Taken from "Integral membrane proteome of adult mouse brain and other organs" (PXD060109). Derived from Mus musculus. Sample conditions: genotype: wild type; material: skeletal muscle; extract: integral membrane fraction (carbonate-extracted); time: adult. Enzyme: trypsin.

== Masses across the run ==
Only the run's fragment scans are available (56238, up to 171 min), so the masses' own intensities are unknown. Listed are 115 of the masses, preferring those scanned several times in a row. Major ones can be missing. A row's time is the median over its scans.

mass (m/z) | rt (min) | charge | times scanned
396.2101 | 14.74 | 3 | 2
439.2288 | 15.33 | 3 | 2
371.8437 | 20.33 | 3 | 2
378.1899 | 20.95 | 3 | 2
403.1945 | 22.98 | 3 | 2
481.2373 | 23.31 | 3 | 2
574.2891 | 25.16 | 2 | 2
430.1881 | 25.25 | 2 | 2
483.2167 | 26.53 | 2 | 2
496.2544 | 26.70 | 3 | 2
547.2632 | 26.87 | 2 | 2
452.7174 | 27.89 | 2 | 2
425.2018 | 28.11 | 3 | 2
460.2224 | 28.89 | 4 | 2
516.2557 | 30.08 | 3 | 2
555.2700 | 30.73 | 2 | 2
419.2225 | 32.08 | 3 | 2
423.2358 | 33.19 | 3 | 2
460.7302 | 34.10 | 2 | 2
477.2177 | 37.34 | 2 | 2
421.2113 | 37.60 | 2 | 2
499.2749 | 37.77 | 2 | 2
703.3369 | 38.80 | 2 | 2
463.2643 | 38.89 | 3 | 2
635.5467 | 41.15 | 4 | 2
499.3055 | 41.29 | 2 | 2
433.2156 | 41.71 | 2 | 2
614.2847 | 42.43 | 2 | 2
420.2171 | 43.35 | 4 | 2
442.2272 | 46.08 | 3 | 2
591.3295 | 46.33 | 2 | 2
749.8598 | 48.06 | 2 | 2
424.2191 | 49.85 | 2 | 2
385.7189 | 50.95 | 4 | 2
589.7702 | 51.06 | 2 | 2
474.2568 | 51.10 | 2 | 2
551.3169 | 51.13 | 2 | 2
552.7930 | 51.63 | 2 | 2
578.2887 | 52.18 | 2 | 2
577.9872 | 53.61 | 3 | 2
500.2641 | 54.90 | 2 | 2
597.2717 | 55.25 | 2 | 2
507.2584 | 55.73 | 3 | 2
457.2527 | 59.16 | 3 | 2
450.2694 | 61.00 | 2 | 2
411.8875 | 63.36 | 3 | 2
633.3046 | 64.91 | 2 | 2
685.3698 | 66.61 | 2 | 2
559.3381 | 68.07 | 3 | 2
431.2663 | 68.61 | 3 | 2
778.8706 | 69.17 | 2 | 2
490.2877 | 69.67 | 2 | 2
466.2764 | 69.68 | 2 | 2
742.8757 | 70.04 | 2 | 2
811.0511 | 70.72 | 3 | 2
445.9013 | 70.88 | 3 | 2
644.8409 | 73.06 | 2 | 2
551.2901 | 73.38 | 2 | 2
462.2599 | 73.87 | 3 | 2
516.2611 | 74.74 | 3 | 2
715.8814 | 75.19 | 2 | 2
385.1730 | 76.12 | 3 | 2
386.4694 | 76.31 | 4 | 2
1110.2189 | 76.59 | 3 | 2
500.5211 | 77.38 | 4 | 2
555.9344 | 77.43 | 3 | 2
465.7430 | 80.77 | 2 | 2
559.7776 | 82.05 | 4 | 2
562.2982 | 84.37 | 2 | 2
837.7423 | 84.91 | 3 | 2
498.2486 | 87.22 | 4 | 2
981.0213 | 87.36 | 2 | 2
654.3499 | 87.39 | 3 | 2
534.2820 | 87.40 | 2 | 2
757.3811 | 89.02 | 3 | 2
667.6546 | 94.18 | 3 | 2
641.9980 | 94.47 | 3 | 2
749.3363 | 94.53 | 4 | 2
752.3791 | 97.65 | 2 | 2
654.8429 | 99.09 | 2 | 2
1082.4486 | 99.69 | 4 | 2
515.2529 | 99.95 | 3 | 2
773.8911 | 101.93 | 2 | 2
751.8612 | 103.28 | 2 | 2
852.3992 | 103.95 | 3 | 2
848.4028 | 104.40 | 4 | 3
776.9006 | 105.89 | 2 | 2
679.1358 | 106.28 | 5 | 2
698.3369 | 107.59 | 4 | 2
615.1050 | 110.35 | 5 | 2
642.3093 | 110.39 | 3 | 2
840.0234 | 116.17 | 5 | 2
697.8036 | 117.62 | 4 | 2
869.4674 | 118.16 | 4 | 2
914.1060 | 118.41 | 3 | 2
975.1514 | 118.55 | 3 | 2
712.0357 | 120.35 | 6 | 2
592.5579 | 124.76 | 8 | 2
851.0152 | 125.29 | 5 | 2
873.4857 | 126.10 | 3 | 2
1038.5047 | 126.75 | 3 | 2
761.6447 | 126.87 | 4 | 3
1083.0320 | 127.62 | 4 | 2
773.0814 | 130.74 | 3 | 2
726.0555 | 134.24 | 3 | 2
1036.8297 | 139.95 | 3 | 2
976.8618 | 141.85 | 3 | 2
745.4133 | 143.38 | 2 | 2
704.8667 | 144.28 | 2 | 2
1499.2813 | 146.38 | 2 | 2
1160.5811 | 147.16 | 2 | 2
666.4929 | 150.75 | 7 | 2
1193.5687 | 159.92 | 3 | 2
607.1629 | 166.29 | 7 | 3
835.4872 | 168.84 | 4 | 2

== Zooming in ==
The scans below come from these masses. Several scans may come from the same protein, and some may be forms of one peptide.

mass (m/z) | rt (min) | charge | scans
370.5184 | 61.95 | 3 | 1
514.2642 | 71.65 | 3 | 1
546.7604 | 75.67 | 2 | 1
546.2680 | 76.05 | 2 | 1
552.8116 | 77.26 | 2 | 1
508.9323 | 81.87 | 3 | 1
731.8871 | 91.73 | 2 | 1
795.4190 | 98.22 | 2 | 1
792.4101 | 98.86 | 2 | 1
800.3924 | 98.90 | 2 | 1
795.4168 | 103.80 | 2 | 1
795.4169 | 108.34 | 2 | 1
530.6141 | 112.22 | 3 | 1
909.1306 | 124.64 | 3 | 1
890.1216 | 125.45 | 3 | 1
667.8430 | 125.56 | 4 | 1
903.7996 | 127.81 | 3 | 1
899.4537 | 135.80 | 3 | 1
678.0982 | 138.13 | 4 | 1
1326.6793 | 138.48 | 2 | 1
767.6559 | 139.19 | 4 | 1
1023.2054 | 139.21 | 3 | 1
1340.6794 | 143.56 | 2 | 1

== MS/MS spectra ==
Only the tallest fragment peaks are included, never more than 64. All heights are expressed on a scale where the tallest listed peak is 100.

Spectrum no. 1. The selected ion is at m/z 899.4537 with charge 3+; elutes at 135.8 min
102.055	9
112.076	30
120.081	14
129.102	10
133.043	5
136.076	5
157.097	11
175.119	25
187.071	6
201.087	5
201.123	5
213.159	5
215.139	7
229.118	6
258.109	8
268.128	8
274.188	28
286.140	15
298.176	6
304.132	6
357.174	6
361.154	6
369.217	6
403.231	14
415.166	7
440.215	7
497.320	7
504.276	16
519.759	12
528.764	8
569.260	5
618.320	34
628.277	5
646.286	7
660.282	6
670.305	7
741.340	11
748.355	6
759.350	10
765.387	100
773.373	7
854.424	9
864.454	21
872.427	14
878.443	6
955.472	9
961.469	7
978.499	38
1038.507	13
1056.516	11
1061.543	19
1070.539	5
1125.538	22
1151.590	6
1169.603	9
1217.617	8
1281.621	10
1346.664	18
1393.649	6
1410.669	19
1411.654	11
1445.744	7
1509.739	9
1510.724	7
Annotation:
175.12 → y1+ +R
274.19 → y2+ +V
403.23 → y3+ +E
504.28 → y4+ +T
618.32 → y5+ +N
765.39 → y6+ +F
864.45 → y7+ +V
978.50 → y8+ +N
1125.54 → y9+ +M[+15.9949]
1281.62 → y10+ +K[+27.9949]
1410.67 → y11+ +E
1509.74 → y12+ +V
157.10 → b2+ +VG
286.14 → b3+ +E
357.17 → b4+ +A
759.35 → b8+
872.43 → b9+ +L
748.36 → y6-NH3+
961.47 → y8-NH3+
1061.54 → y9-CH4SO+
1346.66 → y11-CH4SO+
1393.65 → y11-NH3+
1445.74 → y12-CH4SO+
268.13 → b3-H2O+
440.22 → b5-H2O+
569.26 → b6-H2O+
670.31 → b7-H2O+
741.34 → b8-H2O+
854.42 → b9-H2O+
955.47 → b10-H2O+
1056.52 → b11-H2O+
1169.60 → b12-H2O+
129.10 → a2+
187.07 → int GE
201.09 → int EA
201.12 → int VE-CO
213.16 → int LV
215.14 → int LT
229.12 → int VE
258.11 → int GEA
304.13 → int K[+27.9949]M[+15.9949]
361.15 → int M[+15.9949]NV
102.06 → Imm-E
120.08 → Imm-F
Putative peptide: VGEATETALTTLVEK[+27.9949]M[+15.9949]NVFNTEVR
Confidence: 0.90
Runners-up: n/a
Protein: Sarcoplasmic/endoplasmic reticulum calcium ATPase 1 (Atp2a1, Q8R429)

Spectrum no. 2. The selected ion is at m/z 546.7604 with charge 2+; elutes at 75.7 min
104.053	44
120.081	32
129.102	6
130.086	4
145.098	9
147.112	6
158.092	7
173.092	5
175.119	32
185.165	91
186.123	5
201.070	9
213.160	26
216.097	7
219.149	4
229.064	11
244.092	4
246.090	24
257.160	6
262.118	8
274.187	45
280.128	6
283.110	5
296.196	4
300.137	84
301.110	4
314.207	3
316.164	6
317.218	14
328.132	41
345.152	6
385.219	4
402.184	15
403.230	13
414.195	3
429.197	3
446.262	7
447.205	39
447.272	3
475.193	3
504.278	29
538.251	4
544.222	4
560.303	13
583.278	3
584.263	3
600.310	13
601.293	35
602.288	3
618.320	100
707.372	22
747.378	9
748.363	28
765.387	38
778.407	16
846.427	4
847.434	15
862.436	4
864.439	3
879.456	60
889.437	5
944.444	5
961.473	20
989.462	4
Annotation: no assignments
Putative peptide: not identified

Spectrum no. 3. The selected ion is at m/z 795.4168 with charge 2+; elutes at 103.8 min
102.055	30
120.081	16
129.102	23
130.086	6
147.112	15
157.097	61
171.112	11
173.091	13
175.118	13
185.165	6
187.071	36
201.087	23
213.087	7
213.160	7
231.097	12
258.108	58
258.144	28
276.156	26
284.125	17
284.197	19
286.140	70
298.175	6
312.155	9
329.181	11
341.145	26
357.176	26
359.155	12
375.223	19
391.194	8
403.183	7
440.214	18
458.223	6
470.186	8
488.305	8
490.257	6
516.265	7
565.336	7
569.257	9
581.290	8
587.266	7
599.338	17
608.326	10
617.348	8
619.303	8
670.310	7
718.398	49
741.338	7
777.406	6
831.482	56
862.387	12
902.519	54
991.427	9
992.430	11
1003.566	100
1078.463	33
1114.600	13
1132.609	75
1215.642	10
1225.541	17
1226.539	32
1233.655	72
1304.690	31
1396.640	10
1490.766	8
Compared with scan 1, the neutral mass is about 1106.52 Da lighter. Shared peaks include that scan's b2+, b3+ and b4+.
Annotation:
147.11 → y1+ +K
276.16 → y2+ +E
375.22 → y3+ +V
488.31 → y4+ +L
617.35 → y5+ +T[+27.9949]
718.40 → y6+ +T
831.48 → y7+ +L
902.52 → y8+ +A
1003.57 → y9+ +T
1132.61 → y10+ +E
1233.66 → y11+ +T
1304.69 → y12+ +A
1490.77 → y14+ +GE
157.10 → b2+ +VG
286.14 → b3+ +E
357.18 → b4+ +A
458.22 → b5+ +T
587.27 → b6+ +E
130.09 → y1-NH3+
599.34 → y5-H2O+
1114.60 → y10-H2O+
1215.64 → y11-H2O+
608.33 → y11-H2O++
440.21 → b5-H2O+
569.26 → b6-H2O+
670.31 → b7-H2O+
741.34 → b8-H2O+
129.10 → a2+
258.14 → a3+
329.18 → a4+
173.09 → int AT
185.17 → int LV-CO
187.07 → int GE
201.09 → int EA
213.09 → int TE-H2O
213.16 → int LV
231.10 → int TE
258.11 → int GEA
359.16 → int GEAT
403.18 → int ATET
102.06 → Imm-E
Putative peptide: VGEATETALTT[+27.9949]LVEK
Confidence: 0.85
Runners-up: n/a
Protein: Sarcoplasmic/endoplasmic reticulum calcium ATPase 1 (Atp2a1, Q8R429)

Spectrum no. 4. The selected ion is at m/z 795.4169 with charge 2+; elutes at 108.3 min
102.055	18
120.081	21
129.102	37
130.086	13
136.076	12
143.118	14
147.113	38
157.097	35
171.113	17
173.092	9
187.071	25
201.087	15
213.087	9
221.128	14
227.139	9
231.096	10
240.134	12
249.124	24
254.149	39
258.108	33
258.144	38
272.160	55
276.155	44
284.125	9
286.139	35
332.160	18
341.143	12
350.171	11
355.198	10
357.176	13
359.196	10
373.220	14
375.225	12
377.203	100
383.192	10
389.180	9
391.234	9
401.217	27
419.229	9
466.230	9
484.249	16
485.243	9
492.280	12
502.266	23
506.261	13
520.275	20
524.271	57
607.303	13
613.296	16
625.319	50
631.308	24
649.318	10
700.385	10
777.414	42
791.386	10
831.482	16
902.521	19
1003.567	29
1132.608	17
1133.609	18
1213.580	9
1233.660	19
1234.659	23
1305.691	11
Annotation:
147.11 → y1+ +K
276.16 → y2+ +E
375.23 → y3+ +V
831.48 → y7+
902.52 → y8+ +A
1003.57 → y9+ +T
1132.61 → y10+ +E
1233.66 → y11+ +T
157.10 → b2+ +VG
286.14 → b3+ +E
357.18 → b4+ +A
130.09 → y1-NH3+
700.39 → y6-H2O+
129.10 → a2+
258.14 → a3+
258.11 → int GEA
102.06 → Imm-E
1133.61 → y10+ isotope
1234.66 → y11+ isotope
Putative peptide: VGEATETALT[+27.9949]TLVEK
Confidence: 0.45
Runners-up: VGEATETALTT[+27.9949]LVEK (prob. 0.45)
Localization is not certain.
Protein: Sarcoplasmic/endoplasmic reticulum calcium ATPase 1 (Atp2a1, Q8R429)

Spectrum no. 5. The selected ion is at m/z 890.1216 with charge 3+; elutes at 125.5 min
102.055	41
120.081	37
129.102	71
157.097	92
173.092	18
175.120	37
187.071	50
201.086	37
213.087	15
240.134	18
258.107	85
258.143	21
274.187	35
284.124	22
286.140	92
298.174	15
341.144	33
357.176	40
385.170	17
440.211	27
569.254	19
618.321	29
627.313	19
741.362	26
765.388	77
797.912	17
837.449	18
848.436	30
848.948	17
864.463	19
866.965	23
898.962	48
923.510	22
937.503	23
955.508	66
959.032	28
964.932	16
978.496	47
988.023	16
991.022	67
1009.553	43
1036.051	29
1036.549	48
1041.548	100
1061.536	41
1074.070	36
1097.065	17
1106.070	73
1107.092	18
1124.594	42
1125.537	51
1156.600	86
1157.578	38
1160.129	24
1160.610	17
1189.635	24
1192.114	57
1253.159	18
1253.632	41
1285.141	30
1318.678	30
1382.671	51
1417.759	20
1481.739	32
Relative to scan 1, this peptide measures about 28.00 Da lighter. Recurring here: scan 1's b4+, y1+, y2+, y5+, y6+, y7+, y8+ and y9+. Shifted by that mass: that scan's y10+ to 1253.63, y11+ to 1382.67, y12+ to 1481.74.
Annotation:
175.12 → y1+ +R
274.19 → y2+ +V
618.32 → y5+ +NTE
765.39 → y6+ +F
864.46 → y7+ +V
978.50 → y8+ +N
1125.54 → y9+ +M[+15.9949]
1253.63 → y10+ +K
627.31 → y10++
1382.67 → y11+ +E
1481.74 → y12+ +V
797.91 → y13++ +L
848.44 → y14++ +T
898.96 → y15++ +T
955.51 → y16++ +L
991.02 → y17++ +A
1041.55 → y18++ +T
1106.07 → y19++ +E
1156.60 → y20++ +T
1192.11 → y21++ +A
1285.14 → y23++ +GE
157.10 → b2+ +VG
286.14 → b3+ +E
357.18 → b4+ +A
1061.54 → y9-CH4SO+
1189.64 → y10-CH4SO+
1318.68 → y11-CH4SO+
866.97 → y15-CH4SO++
923.51 → y16-CH4SO++
1009.55 → y18-CH4SO++
1074.07 → y19-CH4SO++
1097.07 → y19-H2O++
1124.59 → y20-CH4SO++
440.21 → b5-H2O+
569.25 → b6-H2O+
129.10 → a2+
258.14 → a3+
173.09 → int AT
187.07 → int GE
201.09 → int EA
258.11 → int GEA
102.06 → Imm-E
120.08 → Imm-F
Putative peptide: VGEATETALTTLVEKM[+15.9949]NVFNTEVR
Confidence: 0.99
Runners-up: n/a
Protein: Sarcoplasmic/endoplasmic reticulum calcium ATPase 1 (Atp2a1, Q8R429)

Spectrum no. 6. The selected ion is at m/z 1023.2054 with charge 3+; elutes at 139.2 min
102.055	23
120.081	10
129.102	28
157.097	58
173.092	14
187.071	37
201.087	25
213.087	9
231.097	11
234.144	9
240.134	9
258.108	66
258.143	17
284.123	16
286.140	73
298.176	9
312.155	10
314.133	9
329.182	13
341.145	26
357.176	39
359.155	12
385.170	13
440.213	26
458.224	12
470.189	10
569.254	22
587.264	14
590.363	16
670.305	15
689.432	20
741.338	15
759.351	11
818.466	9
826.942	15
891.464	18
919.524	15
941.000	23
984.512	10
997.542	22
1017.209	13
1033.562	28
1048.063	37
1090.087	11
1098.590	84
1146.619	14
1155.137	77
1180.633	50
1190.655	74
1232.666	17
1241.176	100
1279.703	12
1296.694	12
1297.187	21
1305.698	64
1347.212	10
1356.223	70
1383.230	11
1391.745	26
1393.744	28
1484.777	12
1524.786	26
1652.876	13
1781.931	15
Relative to scan 5, the neutral mass is about 399.25 Da heavier. Shared peaks include that scan's b2+, b3+ and b4+. Moved by the same mass, divided by the ion's charge: scan 5's y9+ to 1524.79 (y13+ here), y10+ to 1652.88 (y14+ here), y10++ to 826.94 (y14++ here), y11+ to 1781.93 (y15+ here), y13++ to 997.54 (y17++ here).
Annotation:
234.14 → y2+ +SK
590.36 → y5+ +RSL
689.43 → y6+ +V
818.47 → y7+ +E
919.52 → y8+ +T
1033.56 → y9+ +N
1180.63 → y10+ +F
1279.70 → y11+ +V
1393.74 → y12+ +N
1524.79 → y13+ +M
1652.88 → y14+ +K
826.94 → y14++
1781.93 → y15+ +E
891.46 → y15++
941.00 → y16++ +V
997.54 → y17++ +L
1048.06 → y18++ +T
1098.59 → y19++ +T
1155.14 → y20++ +L
1190.66 → y21++ +A
1241.18 → y22++ +T
1305.70 → y23++ +E
1356.22 → y24++ +T
1391.75 → y25++ +A
1484.78 → y27++ +GE
157.10 → b2+ +VG
286.14 → b3+ +E
357.18 → b4+ +A
458.22 → b5+ +T
587.26 → b6+ +E
759.35 → b8+ +TA
1090.09 → y19-NH3++
1146.62 → y20-NH3++
1232.67 → y22-NH3++
1296.69 → y23-H2O++
1297.19 → y23-NH3++
1347.21 → y24-H2O++
1383.23 → y25-NH3++
440.21 → b5-H2O+
569.25 → b6-H2O+
670.31 → b7-H2O+
741.34 → b8-H2O+
129.10 → a2+
258.14 → a3+
329.18 → a4+
1017.21 → p-H2O+++
173.09 → int AT
187.07 → int GE
201.09 → int EA
213.09 → int TE-H2O
231.10 → int TE
258.11 → int GEA
359.16 → int GEAT
102.06 → Imm-E
120.08 → Imm-F
Putative peptide: VGEATETALTTLVEKMNVFNTEVRSLSK
Confidence: 0.99
Runners-up: n/a
Protein: Sarcoplasmic/endoplasmic reticulum calcium ATPase 1 (Atp2a1, Q8R429)

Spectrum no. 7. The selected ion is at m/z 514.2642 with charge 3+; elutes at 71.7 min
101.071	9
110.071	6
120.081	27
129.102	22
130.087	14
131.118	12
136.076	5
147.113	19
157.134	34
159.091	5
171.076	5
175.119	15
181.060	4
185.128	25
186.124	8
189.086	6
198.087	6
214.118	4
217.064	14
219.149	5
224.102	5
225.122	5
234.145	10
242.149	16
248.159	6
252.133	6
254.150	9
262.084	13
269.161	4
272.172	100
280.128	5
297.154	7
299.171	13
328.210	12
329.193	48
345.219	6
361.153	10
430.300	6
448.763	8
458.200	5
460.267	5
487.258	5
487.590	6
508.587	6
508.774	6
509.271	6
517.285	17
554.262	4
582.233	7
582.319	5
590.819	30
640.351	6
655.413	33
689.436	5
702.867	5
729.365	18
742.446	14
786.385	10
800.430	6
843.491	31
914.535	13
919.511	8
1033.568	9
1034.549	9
Against scan 6, this peptide measures about 1526.82 Da lighter. Recurring here: scan 6's y2+, y6+, y8+ and y9+.
Annotation:
147.11 → y1+ +K
234.15 → y2+ +S
689.44 → y6+
345.22 → y6++
919.51 → y8+ +TE
460.27 → y8++
1033.57 → y9+ +N
517.29 → y9++
590.82 → y10++ +F
640.35 → y11++ +V
262.08 → b2+ +M[+15.9949]N
361.15 → b3+ +V
554.26 → b9++
129.10 → y1-H2O+
130.09 → y1-NH3+
508.77 → y9-NH3++
198.09 → b2-CH4SO+
297.15 → b3-CH4SO+
508.59 → p-NH3+++
120.08 → Imm-F
Putative peptide: M[+15.9949]NVFNTEVRSLSK
Confidence: 0.99
Runners-up: n/a
Protein: Sarcoplasmic/endoplasmic reticulum calcium ATPase 1 (Atp2a1, Q8R429)

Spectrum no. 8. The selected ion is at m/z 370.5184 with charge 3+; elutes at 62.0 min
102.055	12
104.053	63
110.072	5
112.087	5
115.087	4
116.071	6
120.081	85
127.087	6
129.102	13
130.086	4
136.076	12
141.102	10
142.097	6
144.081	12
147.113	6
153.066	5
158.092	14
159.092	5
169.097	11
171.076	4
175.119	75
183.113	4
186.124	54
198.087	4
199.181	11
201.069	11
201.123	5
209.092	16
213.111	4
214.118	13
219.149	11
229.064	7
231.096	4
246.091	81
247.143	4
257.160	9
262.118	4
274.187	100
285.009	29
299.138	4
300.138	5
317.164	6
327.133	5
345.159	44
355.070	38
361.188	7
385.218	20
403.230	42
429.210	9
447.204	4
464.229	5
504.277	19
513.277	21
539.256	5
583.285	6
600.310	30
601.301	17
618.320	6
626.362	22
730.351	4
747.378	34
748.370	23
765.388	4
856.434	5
Compared with scan 5, this peptide measures about 1558.81 Da lighter. Recurring here: that scan's y1+, y2+, y5+ and y6+.
Annotation:
175.12 → y1+ +R
274.19 → y2+ +V
403.23 → y3+ +E
504.28 → y4+ +T
618.32 → y5+ +N
765.39 → y6+ +F
246.09 → b2+ +MN
345.16 → b3+ +V
158.09 → y1-NH3+
257.16 → y2-NH3+
385.22 → y3-H2O+
600.31 → y5-H2O+
747.38 → y6-H2O+
229.06 → b2-NH3+
317.16 → a3+
186.12 → int NV-CO
214.12 → int NV
219.15 → int VF-CO
231.10 → int TE
247.14 → int VF
262.12 → int FN
361.19 → int NVF
102.06 → Imm-E
104.05 → Imm-M
112.09 → Imm-R-NH3
120.08 → Imm-F
Putative peptide: MNVFNTEVR
Confidence: 0.99
Runners-up: n/a
Protein: Sarcoplasmic/endoplasmic reticulum calcium ATPase 1 (Atp2a1, Q8R429)

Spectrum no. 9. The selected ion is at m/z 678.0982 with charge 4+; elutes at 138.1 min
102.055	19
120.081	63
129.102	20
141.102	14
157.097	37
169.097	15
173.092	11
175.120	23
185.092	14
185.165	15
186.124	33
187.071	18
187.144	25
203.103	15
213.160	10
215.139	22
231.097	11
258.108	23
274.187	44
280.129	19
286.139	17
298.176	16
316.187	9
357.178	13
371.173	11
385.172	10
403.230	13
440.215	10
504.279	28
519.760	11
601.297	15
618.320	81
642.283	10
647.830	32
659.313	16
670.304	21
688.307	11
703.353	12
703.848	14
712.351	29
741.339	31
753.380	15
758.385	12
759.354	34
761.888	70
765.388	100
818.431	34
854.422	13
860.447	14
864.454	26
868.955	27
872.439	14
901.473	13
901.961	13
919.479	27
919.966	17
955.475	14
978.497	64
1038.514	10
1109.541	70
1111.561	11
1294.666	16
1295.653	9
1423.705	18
Compared with scan 5, the neutral mass is about 41.02 Da heavier. The peaks in common include scan 5's b3+, b4+, y1+, y2+, y5+, y6+, y7+ and y8+. Shifted by that mass, divided by the ion's charge: scan 5's y10+ to 1294.67, y10++ to 647.83, y11+ to 1423.71, y13++ to 818.43, y14++ to 868.96.
Annotation:
175.12 → y1+ +R
274.19 → y2+ +V
403.23 → y3+ +E
504.28 → y4+ +T
618.32 → y5+ +N
765.39 → y6+ +F
864.45 → y7+ +V
978.50 → y8+ +N
1109.54 → y9+ +M
1294.67 → y10+ +K[+57.0215]
647.83 → y10++
1423.71 → y11+ +E
712.35 → y11++
761.89 → y12++ +V
818.43 → y13++ +L
868.96 → y14++ +T
919.48 → y15++ +T
157.10 → b2+ +VG
286.14 → b3+ +E
357.18 → b4+ +A
688.31 → b7+ +TET
759.35 → b8+ +A
872.44 → b9+ +L
601.30 → y5-NH3+
703.35 → y11-H2O++
703.85 → y11-NH3++
753.38 → y12-NH3++
860.45 → y14-NH3++
440.22 → b5-H2O+
670.30 → b7-H2O+
741.34 → b8-H2O+
854.42 → b9-H2O+
955.48 → b10-H2O+
129.10 → a2+
173.09 → int AT
185.09 → int TT-H2O
185.17 → int LV-CO
187.07 → int GE
187.14 → int LT-CO
203.10 → int TT
213.16 → int LV
215.14 → int LT
231.10 → int TE
258.11 → int GEA
298.18 → int LTT-H2O
316.19 → int LTT
102.06 → Imm-E
120.08 → Imm-F
Putative peptide: VGEATETALTTLVEK[+57.0215]MNVFNTEVR
Confidence: 0.90
Runners-up: n/a
Protein: Sarcoplasmic/endoplasmic reticulum calcium ATPase 1 (Atp2a1, Q8R429)

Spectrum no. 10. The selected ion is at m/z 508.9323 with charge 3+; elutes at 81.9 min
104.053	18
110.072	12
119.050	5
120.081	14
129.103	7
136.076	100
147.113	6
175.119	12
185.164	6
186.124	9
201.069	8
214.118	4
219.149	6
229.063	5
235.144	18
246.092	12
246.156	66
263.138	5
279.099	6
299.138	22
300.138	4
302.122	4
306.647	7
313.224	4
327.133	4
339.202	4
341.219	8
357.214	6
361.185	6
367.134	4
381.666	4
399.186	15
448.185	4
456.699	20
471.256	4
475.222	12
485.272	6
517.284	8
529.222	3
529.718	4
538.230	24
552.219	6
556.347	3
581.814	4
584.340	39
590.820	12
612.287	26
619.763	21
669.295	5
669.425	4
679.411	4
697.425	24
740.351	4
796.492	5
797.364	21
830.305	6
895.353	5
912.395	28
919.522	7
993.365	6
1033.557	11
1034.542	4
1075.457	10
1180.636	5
Against scan 7, the neutral mass is about 16.00 Da lighter. Recurring here: scan 7's y1+, y8+, y9+, y9++ and y10++. Moved by the same mass: scan 7's b2+ to 246.09.
Annotation:
147.11 → y1+ +K
919.52 → y8+
1033.56 → y9+ +N
517.28 → y9++
1180.64 → y10+ +F
590.82 → y10++
246.09 → b2+ +MN
129.10 → y1-H2O+
581.81 → y10-H2O++
229.06 → b2-NH3+
104.05 → Imm-M
120.08 → Imm-F
Putative peptide: MNVFNTEVRSLSK
Confidence: 0.90
Runners-up: n/a
Protein: Sarcoplasmic/endoplasmic reticulum calcium ATPase 1 (Atp2a1, Q8R429)
Probably co-isolated: DKLVGAIVYYDGQHNDAR, 4+, precursor 509.26. Ions: y1+ 175.12, y2+ 246.16, b3+ 357.21, y3+ 361.19, b6+ 584.34, y5+ 612.29, b7+ 697.43, b8+ 796.49, y7+ 797.36, y8+ 912.40, y9+ 1075.46

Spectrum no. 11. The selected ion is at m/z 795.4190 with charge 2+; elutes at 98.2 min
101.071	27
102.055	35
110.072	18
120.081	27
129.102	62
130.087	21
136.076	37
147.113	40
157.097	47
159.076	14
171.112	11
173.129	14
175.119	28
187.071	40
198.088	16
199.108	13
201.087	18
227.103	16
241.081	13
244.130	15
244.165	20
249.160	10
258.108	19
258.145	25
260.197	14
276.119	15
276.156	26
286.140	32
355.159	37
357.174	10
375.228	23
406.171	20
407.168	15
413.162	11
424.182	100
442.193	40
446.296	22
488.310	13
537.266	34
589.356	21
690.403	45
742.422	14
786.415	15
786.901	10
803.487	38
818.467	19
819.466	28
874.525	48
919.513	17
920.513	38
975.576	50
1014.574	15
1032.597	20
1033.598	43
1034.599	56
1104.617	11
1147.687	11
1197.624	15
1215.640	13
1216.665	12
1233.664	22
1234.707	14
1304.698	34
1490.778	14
The same precursor as scan 3, but 6 min earlier. A modification may sit on another residue here, which would move the fragments between the two sites. Shared peaks include scan 3's b4+, y1+, y2+, y3+, y4+, y11+, y12+ and y14+.
Annotation:
147.11 → y1+ +K
276.16 → y2+ +E
375.23 → y3+ +V
488.31 → y4+ +L
589.36 → y5+ +T
690.40 → y6+ +T
803.49 → y7+ +L
874.53 → y8+ +A
975.58 → y9+ +T
1104.62 → y10+ +E
1233.66 → y11+ +T[+27.9949]
1304.70 → y12+ +A
1490.78 → y14+ +GE
157.10 → b2+ +VG
286.14 → b3+ +E
357.17 → b4+ +A
130.09 → y1-NH3+
1215.64 → y11-H2O+
129.10 → a2+
258.15 → a3+
786.42 → p-H2O++
786.90 → p-NH3++
258.11 → int GEA
102.06 → Imm-E
Putative peptide: VGEAT[+27.9949]ETALTTLVEK
Confidence: 0.90
Runners-up: n/a
Protein: Sarcoplasmic/endoplasmic reticulum calcium ATPase 1 (Atp2a1, Q8R429)

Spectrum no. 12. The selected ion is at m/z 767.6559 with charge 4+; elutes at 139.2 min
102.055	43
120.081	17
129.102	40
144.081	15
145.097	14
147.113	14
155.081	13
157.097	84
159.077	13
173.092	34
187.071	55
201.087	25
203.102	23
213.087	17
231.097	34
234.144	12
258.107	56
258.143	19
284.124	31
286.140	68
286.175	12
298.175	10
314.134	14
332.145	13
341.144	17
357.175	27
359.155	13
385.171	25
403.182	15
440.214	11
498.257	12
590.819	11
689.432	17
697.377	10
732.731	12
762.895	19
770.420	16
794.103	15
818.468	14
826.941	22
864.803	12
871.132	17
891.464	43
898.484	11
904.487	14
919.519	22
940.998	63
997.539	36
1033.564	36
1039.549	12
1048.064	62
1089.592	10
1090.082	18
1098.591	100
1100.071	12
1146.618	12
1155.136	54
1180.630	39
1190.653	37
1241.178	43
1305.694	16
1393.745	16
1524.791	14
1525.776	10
The same neutral mass as scan 6, at another charge and at about the same time. Shared peaks include that scan's y16++, y17++, y18++, y19++, y20++, y21++, y22++ and y23++.
Annotation:
147.11 → y1+ +K
234.14 → y2+ +S
689.43 → y6+
818.47 → y7+ +E
919.52 → y8+ +T
1033.56 → y9+ +N
1180.63 → y10+ +F
590.82 → y10++
1393.75 → y12+ +NV
697.38 → y12++
1524.79 → y13+ +M
762.90 → y13++
826.94 → y14++ +K
891.46 → y15++ +E
941.00 → y16++ +V
997.54 → y17++ +L
1048.06 → y18++ +T
1098.59 → y19++ +T
732.73 → y19+++
1155.14 → y20++ +L
770.42 → y20+++
1190.65 → y21++ +A
794.10 → y21+++
1241.18 → y22++ +T
1305.69 → y23++ +E
904.49 → y24+++ +T
157.10 → b2+ +VG
286.14 → b3+ +E
357.18 → b4+ +A
1039.55 → y18-NH3++
1089.59 → y19-H2O++
1090.08 → y19-NH3++
1146.62 → y20-NH3++
440.21 → b5-H2O+
129.10 → a2+
258.14 → a3+
145.10 → int AT-CO
155.08 → int AT-H2O
159.08 → int GE-CO
173.09 → int AT
187.07 → int GE
201.09 → int EA
203.10 → int TT
213.09 → int TE-H2O
231.10 → int TE
258.11 → int GEA
286.18 → int TAL
314.13 → int TET-H2O
332.15 → int TET
359.16 → int GEAT
403.18 → int ATET
102.06 → Imm-E
120.08 → Imm-F
Putative peptide: VGEATETALTTLVEKMNVFNTEVRSLSK
Confidence: 0.99
Runners-up: n/a
Protein: Sarcoplasmic/endoplasmic reticulum calcium ATPase 1 (Atp2a1, Q8R429)

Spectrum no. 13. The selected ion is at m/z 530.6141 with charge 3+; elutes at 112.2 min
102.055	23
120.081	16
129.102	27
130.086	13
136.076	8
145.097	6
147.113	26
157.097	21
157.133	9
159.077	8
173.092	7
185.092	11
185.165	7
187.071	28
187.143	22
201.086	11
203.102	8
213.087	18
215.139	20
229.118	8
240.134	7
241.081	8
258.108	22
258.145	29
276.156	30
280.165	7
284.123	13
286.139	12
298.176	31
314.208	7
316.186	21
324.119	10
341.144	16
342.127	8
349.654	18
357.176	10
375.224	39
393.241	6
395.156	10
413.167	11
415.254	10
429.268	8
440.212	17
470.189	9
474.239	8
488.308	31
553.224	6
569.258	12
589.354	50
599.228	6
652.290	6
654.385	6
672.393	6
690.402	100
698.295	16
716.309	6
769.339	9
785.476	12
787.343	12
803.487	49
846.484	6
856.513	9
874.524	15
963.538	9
The same neutral mass as scan 3, in a different charge state, but 8 min later. A modification may sit on another residue here, which would move the fragments between the two sites. Recurring here: that scan's b2+, b3+, b4+, y1+, y2+, y3+ and y4+.
Annotation:
147.11 → y1+ +K
276.16 → y2+ +E
375.22 → y3+ +V
488.31 → y4+ +L
589.35 → y5+ +T
690.40 → y6+ +T
803.49 → y7+ +L
874.52 → y8+ +A
157.10 → b2+ +VG
286.14 → b3+ +E
357.18 → b4+ +A
716.31 → b7+ +TET[+27.9949]
787.34 → b8+ +A
130.09 → y1-NH3+
672.39 → y6-H2O+
785.48 → y7-H2O+
393.24 → y7-H2O++
856.51 → y8-H2O+
440.21 → b5-H2O+
569.26 → b6-H2O+
698.30 → b7-H2O+
769.34 → b8-H2O+
129.10 → a2+
258.15 → a3+
145.10 → int AT-CO
159.08 → int GE-CO
173.09 → int AT
185.09 → int TT-H2O
187.07 → int GE
187.14 → int LT-CO
201.09 → int EA
203.10 → int TT
215.14 → int LT
229.12 → int VE
258.11 → int GEA
298.18 → int LTT-H2O
314.21 → int TLV
316.19 → int LTT
415.25 → int TTLV
429.27 → int LTTL
102.06 → Imm-E
Putative peptide: VGEATET[+27.9949]ALTTLVEK
Confidence: 0.85
Runners-up: n/a
Protein: Sarcoplasmic/endoplasmic reticulum calcium ATPase 1 (Atp2a1, Q8R429)

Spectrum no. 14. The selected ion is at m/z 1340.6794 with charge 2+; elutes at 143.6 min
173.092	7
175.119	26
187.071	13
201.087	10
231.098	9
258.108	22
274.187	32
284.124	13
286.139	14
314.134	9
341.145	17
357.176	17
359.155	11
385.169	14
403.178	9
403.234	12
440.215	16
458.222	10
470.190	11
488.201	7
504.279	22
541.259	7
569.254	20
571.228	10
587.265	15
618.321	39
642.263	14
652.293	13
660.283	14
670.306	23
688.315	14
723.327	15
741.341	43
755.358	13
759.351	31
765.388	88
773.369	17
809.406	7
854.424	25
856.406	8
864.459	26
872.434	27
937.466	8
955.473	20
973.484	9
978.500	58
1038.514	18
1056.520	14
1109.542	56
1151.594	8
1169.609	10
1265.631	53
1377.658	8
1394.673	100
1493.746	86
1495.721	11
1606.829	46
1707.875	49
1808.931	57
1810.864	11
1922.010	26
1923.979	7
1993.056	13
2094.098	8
Relative to scan 1, this peptide measures about 16.00 Da lighter. Shared peaks include that scan's y1+, y2+, y3+, y4+, y5+, y6+, y7+ and y8+. Moved by the same mass: scan 1's y9+ to 1109.54, y10+ to 1265.63, y11+ to 1394.67, y12+ to 1493.75.
Annotation:
175.12 → y1+ +R
274.19 → y2+ +V
403.23 → y3+ +E
504.28 → y4+ +T
618.32 → y5+ +N
765.39 → y6+ +F
864.46 → y7+ +V
978.50 → y8+ +N
1109.54 → y9+ +M
1265.63 → y10+ +K[+27.9949]
1394.67 → y11+ +E
1493.75 → y12+ +V
1606.83 → y13+ +L
1707.88 → y14+ +T
1808.93 → y15+ +T
1922.01 → y16+ +L
1993.06 → y17+ +A
2094.10 → y18+ +T
286.14 → b3+ +VGE
357.18 → b4+ +A
458.22 → b5+ +T
587.27 → b6+ +E
688.32 → b7+ +T
759.35 → b8+ +A
872.43 → b9+ +L
973.48 → b10+ +T
1377.66 → y11-NH3+
440.22 → b5-H2O+
569.25 → b6-H2O+
670.31 → b7-H2O+
741.34 → b8-H2O+
955.47 → b10-H2O+
1056.52 → b11-H2O+
1169.61 → b12-H2O+
173.09 → int AT
187.07 → int GE
201.09 → int EA
231.10 → int TE
258.11 → int GEA
359.16 → int GEAT
Putative peptide: VGEATETALTTLVEK[+27.9949]MNVFNTEVR
Confidence: 0.90
Runners-up: n/a
Protein: Sarcoplasmic/endoplasmic reticulum calcium ATPase 1 (Atp2a1, Q8R429)

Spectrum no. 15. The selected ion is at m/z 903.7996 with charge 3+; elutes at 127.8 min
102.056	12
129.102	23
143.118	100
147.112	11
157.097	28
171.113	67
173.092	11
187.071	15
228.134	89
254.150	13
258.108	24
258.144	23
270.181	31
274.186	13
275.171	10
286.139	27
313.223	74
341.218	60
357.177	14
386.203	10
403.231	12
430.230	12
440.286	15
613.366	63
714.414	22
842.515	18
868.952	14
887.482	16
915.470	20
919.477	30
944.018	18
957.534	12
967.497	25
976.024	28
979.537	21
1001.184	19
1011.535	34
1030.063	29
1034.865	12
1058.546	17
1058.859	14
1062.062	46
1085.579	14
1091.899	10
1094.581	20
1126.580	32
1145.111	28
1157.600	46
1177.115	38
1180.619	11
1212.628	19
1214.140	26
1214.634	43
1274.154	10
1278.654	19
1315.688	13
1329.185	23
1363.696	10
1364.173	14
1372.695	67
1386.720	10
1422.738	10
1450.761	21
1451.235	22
Annotation:
274.19 → y2+ +VR
403.23 → y3+ +E
868.95 → y14++
919.48 → y15++ +T
976.02 → y16++ +L
1011.54 → y17++ +A
1062.06 → y18++ +T
1126.58 → y19++ +E
1177.12 → y20++ +T
1212.63 → y21++ +A
157.10 → b2+ +VG
286.14 → b3+ +E
357.18 → b4+ +A
386.20 → y3-NH3+
967.50 → y16-NH3++
129.10 → a2+
258.14 → a3+
258.11 → int GEA
102.06 → Imm-E
Putative peptide: VGEATETALTTLVEK[+57.0215]MNVFNTEVR
Confidence: 0.20
Runners-up: VGEATETALTTLVEKM[+57.0215]NVFNTEVR (prob. 0.15)
Localization is not certain.
Protein: Sarcoplasmic/endoplasmic reticulum calcium ATPase 1 (Atp2a1, Q8R429), if the peptide is right

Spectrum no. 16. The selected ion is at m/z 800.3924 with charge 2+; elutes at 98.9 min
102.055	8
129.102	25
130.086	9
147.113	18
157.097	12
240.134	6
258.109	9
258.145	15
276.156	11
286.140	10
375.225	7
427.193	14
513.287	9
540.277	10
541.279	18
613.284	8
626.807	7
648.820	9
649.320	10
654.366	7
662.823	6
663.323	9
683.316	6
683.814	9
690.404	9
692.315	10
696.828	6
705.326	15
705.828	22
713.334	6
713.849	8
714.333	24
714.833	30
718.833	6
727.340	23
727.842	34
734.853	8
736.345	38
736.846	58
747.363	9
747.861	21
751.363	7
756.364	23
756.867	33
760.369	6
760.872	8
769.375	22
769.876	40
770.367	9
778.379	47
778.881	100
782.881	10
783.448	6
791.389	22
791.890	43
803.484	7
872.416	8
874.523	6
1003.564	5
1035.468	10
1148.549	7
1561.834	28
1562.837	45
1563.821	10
Relative to scan 11, this peptide measures about 9.95 Da heavier. Shared peaks include that scan's b2+, b3+, y1+, y2+, y3+, y6+, y7+ and y8+.
Annotation:
147.11 → y1+ +K
276.16 → y2+ +E
375.23 → y3+ +V
690.40 → y6+ +TTL
803.48 → y7+ +L
874.52 → y8+ +A
157.10 → b2+ +VG
286.14 → b3+ +E
130.09 → y1-NH3+
648.82 → y12-H2O++
649.32 → y12-NH3++
129.10 → a2+
258.15 → a3+
791.39 → p-H2O++
258.11 → int GEA
102.06 → Imm-E
Putative peptide: VGEATETALTTLVEK with a calcium ion in place of two protons (+37.947 Da); the site is not settled
Confidence: 0.75
Runners-up: n/a
Protein: Sarcoplasmic/endoplasmic reticulum calcium ATPase 1 (Atp2a1, Q8R429), if the peptide is right

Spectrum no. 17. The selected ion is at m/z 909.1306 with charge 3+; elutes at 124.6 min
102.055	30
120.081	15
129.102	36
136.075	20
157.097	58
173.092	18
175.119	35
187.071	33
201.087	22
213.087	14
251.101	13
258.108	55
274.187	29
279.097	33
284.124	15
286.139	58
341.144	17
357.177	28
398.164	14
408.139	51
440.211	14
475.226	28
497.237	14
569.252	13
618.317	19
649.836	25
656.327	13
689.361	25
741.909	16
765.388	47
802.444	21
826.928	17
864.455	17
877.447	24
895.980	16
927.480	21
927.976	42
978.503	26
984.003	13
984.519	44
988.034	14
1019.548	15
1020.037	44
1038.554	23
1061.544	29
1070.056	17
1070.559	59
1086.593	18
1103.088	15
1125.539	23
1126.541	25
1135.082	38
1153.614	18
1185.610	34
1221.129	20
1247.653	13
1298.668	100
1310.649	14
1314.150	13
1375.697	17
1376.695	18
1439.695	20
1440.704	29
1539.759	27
Compared with scan 5, the neutral mass is about 57.03 Da heavier. Recurring here: that scan's b4+, y1+, y2+, y5+, y6+, y7+, y8+ and y9+. Moved by the same mass, divided by the ion's charge: that scan's y10+ to 1310.65, y11+ to 1439.70, y15++ to 927.48, y16++ to 984.00, y17++ to 1019.55.
Annotation:
175.12 → y1+ +R
274.19 → y2+ +V
618.32 → y5+ +NTE
765.39 → y6+ +F
864.46 → y7+ +V
978.50 → y8+ +N
1125.54 → y9+ +M[+15.9949]
1310.65 → y10+ +K[+57.0215]
1439.70 → y11+ +E
927.48 → y15++
984.00 → y16++ +L
1019.55 → y17++ +A
1070.06 → y18++ +T
157.10 → b2+ +VG
286.14 → b3+ +E
357.18 → b4+ +A
1375.70 → y11-CH4SO+
1061.54 → y18-NH3++
440.21 → b5-H2O+
569.25 → b6-H2O+
129.10 → a2+
258.11 → int GEA
102.06 → Imm-E
120.08 → Imm-F
927.98 → y15++ isotope
1126.54 → y9+ isotope
1376.70 → y11-CH4SO+ isotope
1440.70 → y11+ isotope
Putative peptide: VGEATETALTTLVEK[+57.0215]M[+15.9949]NVFNTEVR
Confidence: 0.90
Runners-up: n/a
Protein: Sarcoplasmic/endoplasmic reticulum calcium ATPase 1 (Atp2a1, Q8R429)

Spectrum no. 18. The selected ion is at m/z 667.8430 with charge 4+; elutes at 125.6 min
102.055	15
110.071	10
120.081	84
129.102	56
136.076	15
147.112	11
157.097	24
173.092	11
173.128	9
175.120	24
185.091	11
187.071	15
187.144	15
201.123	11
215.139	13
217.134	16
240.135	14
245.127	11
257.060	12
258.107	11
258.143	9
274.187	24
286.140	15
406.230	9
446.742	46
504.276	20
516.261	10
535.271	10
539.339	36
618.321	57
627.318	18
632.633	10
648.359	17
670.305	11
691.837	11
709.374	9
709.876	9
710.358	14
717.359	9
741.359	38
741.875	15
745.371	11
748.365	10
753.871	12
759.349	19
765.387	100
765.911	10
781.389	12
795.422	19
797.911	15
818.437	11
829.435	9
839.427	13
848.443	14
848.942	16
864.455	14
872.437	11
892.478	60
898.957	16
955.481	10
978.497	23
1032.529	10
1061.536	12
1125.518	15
The same neutral mass as scan 5, in a different charge state and at about the same time. The peaks in common include scan 5's y6+, y7+, y8+, y9+, y10++, y13++, y14++ and y15++.
Annotation:
175.12 → y1+ +R
274.19 → y2+ +V
504.28 → y4+ +TE
618.32 → y5+ +N
765.39 → y6+ +F
864.46 → y7+ +V
978.50 → y8+ +N
1125.52 → y9+ +M[+15.9949]
627.32 → y10++ +K
691.84 → y11++ +E
797.91 → y13++ +LV
848.44 → y14++ +T
898.96 → y15++ +T
157.10 → b2+ +VG
286.14 → b3+ +E
759.35 → b8+
872.44 → b9+ +L
748.37 → y6-NH3+
1061.54 → y9-CH4SO+
765.91 → y13-CH4SO++
839.43 → y14-H2O++
1032.53 → y18-H2O++
670.31 → b7-H2O+
955.48 → b10-H2O+
129.10 → a2+
258.14 → a3+
173.09 → int AT
187.07 → int GE
187.14 → int LT-CO
215.14 → int LT
258.11 → int GEA
102.06 → Imm-E
120.08 → Imm-F
848.94 → y14++ isotope
Putative peptide: VGEATETALTTLVEKM[+15.9949]NVFNTEVR
Confidence: 0.99
Runners-up: n/a
Protein: Sarcoplasmic/endoplasmic reticulum calcium ATPase 1 (Atp2a1, Q8R429)

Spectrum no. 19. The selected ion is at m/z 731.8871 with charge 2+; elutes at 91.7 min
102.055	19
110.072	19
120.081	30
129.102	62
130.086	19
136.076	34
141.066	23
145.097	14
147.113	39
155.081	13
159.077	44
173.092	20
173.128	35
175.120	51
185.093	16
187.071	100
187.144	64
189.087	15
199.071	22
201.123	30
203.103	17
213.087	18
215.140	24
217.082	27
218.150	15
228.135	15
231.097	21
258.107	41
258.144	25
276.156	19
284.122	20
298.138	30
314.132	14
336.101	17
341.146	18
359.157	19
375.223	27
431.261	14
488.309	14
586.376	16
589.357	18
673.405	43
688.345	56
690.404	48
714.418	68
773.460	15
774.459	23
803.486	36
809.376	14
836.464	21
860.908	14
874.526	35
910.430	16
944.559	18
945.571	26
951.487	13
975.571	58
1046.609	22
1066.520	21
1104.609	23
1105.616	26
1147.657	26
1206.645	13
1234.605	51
Relative to scan 3, this peptide measures about 127.06 Da lighter. Recurring here: that scan's y1+, y2+, y3+ and y4+.
Annotation:
147.11 → y1+ +K
276.16 → y2+ +E
375.22 → y3+ +V
488.31 → y4+ +L
589.36 → y5+ +T
690.40 → y6+ +T
803.49 → y7+ +L
874.53 → y8+ +A
975.57 → y9+ +T
1104.61 → y10+ +E
187.07 → b2+ +GE
258.11 → b3+ +A
359.16 → b4+ +T
129.10 → y1-H2O+
130.09 → y1-NH3+
258.14 → y2-H2O+
341.15 → b4-H2O+
159.08 → a2+
102.06 → Imm-E
1105.62 → y10+ isotope
Putative peptide: GEATETALTTLVEK
Confidence: 0.99
Runners-up: n/a
Protein: Sarcoplasmic/endoplasmic reticulum calcium ATPase 1 (Atp2a1, Q8R429)

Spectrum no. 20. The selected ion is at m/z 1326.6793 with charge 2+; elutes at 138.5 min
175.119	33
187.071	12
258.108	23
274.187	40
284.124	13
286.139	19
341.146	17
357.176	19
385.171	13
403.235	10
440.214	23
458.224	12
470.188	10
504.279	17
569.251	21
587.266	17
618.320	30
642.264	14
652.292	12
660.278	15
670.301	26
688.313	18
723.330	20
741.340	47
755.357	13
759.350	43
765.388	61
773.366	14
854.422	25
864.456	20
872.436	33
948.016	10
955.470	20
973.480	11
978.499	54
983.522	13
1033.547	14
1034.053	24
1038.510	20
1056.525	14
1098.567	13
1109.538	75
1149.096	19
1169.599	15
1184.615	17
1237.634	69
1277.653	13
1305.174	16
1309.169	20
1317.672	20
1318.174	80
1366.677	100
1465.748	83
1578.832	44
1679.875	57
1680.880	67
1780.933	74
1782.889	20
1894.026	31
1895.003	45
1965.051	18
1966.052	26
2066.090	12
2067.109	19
Relative to scan 9, the neutral mass is about 57.02 Da lighter. Shared peaks include scan 9's y1+, y2+, y4+, y5+, y6+, y7+, y8+ and y9+. Moved by the same mass: scan 9's y10+ to 1237.63, y11+ to 1366.68.
Annotation:
175.12 → y1+ +R
274.19 → y2+ +V
504.28 → y4+ +TE
618.32 → y5+ +N
765.39 → y6+ +F
864.46 → y7+ +V
978.50 → y8+ +N
1109.54 → y9+ +M
1237.63 → y10+ +K
1366.68 → y11+ +E
1465.75 → y12+ +V
1578.83 → y13+ +L
1679.88 → y14+ +T
1780.93 → y15+ +T
1894.03 → y16+ +L
1965.05 → y17+ +A
2066.09 → y18+ +T
1033.55 → y18++
286.14 → b3+ +VGE
357.18 → b4+ +A
458.22 → b5+ +T
587.27 → b6+ +E
688.31 → b7+ +T
759.35 → b8+ +A
872.44 → b9+ +L
973.48 → b10+ +T
440.21 → b5-H2O+
569.25 → b6-H2O+
670.30 → b7-H2O+
741.34 → b8-H2O+
854.42 → b9-H2O+
955.47 → b10-H2O+
1056.53 → b11-H2O+
1169.60 → b12-H2O+
1317.67 → p-H2O++
1318.17 → p-NH3++
187.07 → int GE
258.11 → int GEA
1034.05 → y18++ isotope
1680.88 → y14+ isotope
1966.05 → y17+ isotope
2067.11 → y18+ isotope
Putative peptide: VGEATETALTTLVEKMNVFNTEVR
Confidence: 0.99
Runners-up: n/a
Protein: Sarcoplasmic/endoplasmic reticulum calcium ATPase 1 (Atp2a1, Q8R429)

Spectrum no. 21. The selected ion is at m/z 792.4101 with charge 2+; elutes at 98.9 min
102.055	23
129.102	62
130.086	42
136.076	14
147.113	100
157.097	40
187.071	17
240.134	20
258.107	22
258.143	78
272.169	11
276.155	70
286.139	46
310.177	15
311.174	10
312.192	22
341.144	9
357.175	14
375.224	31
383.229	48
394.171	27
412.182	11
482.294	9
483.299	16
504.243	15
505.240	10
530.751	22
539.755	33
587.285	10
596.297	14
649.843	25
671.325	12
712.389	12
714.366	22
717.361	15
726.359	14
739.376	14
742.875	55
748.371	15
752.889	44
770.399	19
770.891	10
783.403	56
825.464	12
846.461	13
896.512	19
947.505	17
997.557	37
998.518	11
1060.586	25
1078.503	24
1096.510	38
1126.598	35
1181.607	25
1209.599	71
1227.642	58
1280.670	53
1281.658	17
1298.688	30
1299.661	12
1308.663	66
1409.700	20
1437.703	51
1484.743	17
Annotation: no assignments
Putative peptide: not identified

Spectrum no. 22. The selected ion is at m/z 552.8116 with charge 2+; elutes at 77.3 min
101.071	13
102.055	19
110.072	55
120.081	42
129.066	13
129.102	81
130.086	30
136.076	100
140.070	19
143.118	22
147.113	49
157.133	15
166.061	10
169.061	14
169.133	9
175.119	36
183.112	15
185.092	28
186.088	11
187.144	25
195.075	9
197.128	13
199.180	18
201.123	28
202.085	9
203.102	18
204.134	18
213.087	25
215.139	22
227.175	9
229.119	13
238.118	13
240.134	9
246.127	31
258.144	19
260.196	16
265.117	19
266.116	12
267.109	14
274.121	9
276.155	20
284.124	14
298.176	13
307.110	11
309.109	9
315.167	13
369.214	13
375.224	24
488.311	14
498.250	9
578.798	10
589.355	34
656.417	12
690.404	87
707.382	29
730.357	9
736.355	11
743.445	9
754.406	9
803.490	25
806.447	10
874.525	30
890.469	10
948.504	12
Against scan 19, the neutral mass is about 358.15 Da lighter. The peaks in common include scan 19's y1+, y2+, y3+, y4+, y5+, y6+, y7+ and y8+.
Annotation:
147.11 → y1+ +K
276.16 → y2+ +E
375.22 → y3+ +V
488.31 → y4+ +L
589.36 → y5+ +T
690.40 → y6+ +T
803.49 → y7+ +L
874.53 → y8+ +A
129.10 → y1-H2O+
130.09 → y1-NH3+
258.14 → y2-H2O+
213.09 → b2-H2O+
284.12 → b3-H2O+
102.06 → a1+
203.10 → a2+
Putative peptide: ETALTTLVEK
Confidence: 0.99
Runners-up: n/a
Protein: Sarcoplasmic/endoplasmic reticulum calcium ATPase 1 (Atp2a1, Q8R429)

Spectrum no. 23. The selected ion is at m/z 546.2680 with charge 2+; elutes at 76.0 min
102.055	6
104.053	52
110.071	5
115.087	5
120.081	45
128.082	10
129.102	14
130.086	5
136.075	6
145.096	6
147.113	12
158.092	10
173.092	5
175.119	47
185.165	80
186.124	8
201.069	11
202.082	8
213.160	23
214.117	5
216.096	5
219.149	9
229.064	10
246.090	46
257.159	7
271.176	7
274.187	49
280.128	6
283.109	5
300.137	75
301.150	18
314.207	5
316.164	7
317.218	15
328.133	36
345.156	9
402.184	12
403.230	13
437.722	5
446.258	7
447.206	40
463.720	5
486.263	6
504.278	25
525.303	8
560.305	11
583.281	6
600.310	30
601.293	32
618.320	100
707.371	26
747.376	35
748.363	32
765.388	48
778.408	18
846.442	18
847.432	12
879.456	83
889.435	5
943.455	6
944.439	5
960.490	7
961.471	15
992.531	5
Annotation: no assignments
Putative peptide: unassigned

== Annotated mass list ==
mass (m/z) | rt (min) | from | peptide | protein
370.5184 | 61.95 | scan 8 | MNVFNTEVR | Atp2a1
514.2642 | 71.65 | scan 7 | M[+15.9949]NVFNTEVRSLSK | Atp2a1
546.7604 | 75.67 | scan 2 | unknown | -
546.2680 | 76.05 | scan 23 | unknown | -
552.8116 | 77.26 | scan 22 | ETALTTLVEK | Atp2a1
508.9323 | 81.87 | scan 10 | MNVFNTEVRSLSK | Atp2a1
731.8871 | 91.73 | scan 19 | GEATETALTTLVEK | Atp2a1
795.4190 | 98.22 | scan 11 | VGEAT[+27.9949]ETALTTLVEK | Atp2a1
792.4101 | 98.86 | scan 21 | unknown | -
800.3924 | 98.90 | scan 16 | VGEATETALTTLVEK plus a calcium ion in place of two protons (+37.947 Da), site not determined (uncertain) | Atp2a1, if the peptide is right
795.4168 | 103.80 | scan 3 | VGEATETALTT[+27.9949]LVEK | Atp2a1
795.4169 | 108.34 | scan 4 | VGEATETALT[+27.9949]TLVEK (site uncertain) | Atp2a1
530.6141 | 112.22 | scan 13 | VGEATET[+27.9949]ALTTLVEK | Atp2a1
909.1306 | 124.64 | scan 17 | VGEATETALTTLVEK[+57.0215]M[+15.9949]NVFNTEVR | Atp2a1
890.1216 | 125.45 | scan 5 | VGEATETALTTLVEKM[+15.9949]NVFNTEVR | Atp2a1
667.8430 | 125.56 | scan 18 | VGEATETALTTLVEKM[+15.9949]NVFNTEVR | Atp2a1
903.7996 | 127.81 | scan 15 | VGEATETALTTLVEK[+57.0215]MNVFNTEVR (only a guess) | Atp2a1, if the peptide is right
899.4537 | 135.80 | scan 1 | VGEATETALTTLVEK[+27.9949]M[+15.9949]NVFNTEVR | Atp2a1
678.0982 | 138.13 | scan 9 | VGEATETALTTLVEK[+57.0215]MNVFNTEVR | Atp2a1
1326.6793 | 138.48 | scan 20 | VGEATETALTTLVEKMNVFNTEVR | Atp2a1
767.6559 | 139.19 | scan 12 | VGEATETALTTLVEKMNVFNTEVRSLSK | Atp2a1
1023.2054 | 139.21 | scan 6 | VGEATETALTTLVEKMNVFNTEVRSLSK | Atp2a1
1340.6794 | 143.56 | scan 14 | VGEATETALTTLVEK[+27.9949]MNVFNTEVR | Atp2a1

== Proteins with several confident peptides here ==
- Scans 1, 3, 4, 5, 6, 7, 8, 9, 10, 11, 12, 13, 14, 17, 18, 19, 20 and 22: 7 peptides of Sarcoplasmic/endoplasmic reticulum calcium ATPase 1 (Atp2a1, Q8R429). These scans cover residues 437-464 of its 994 residues. Scans 15 and 16 may belong here too.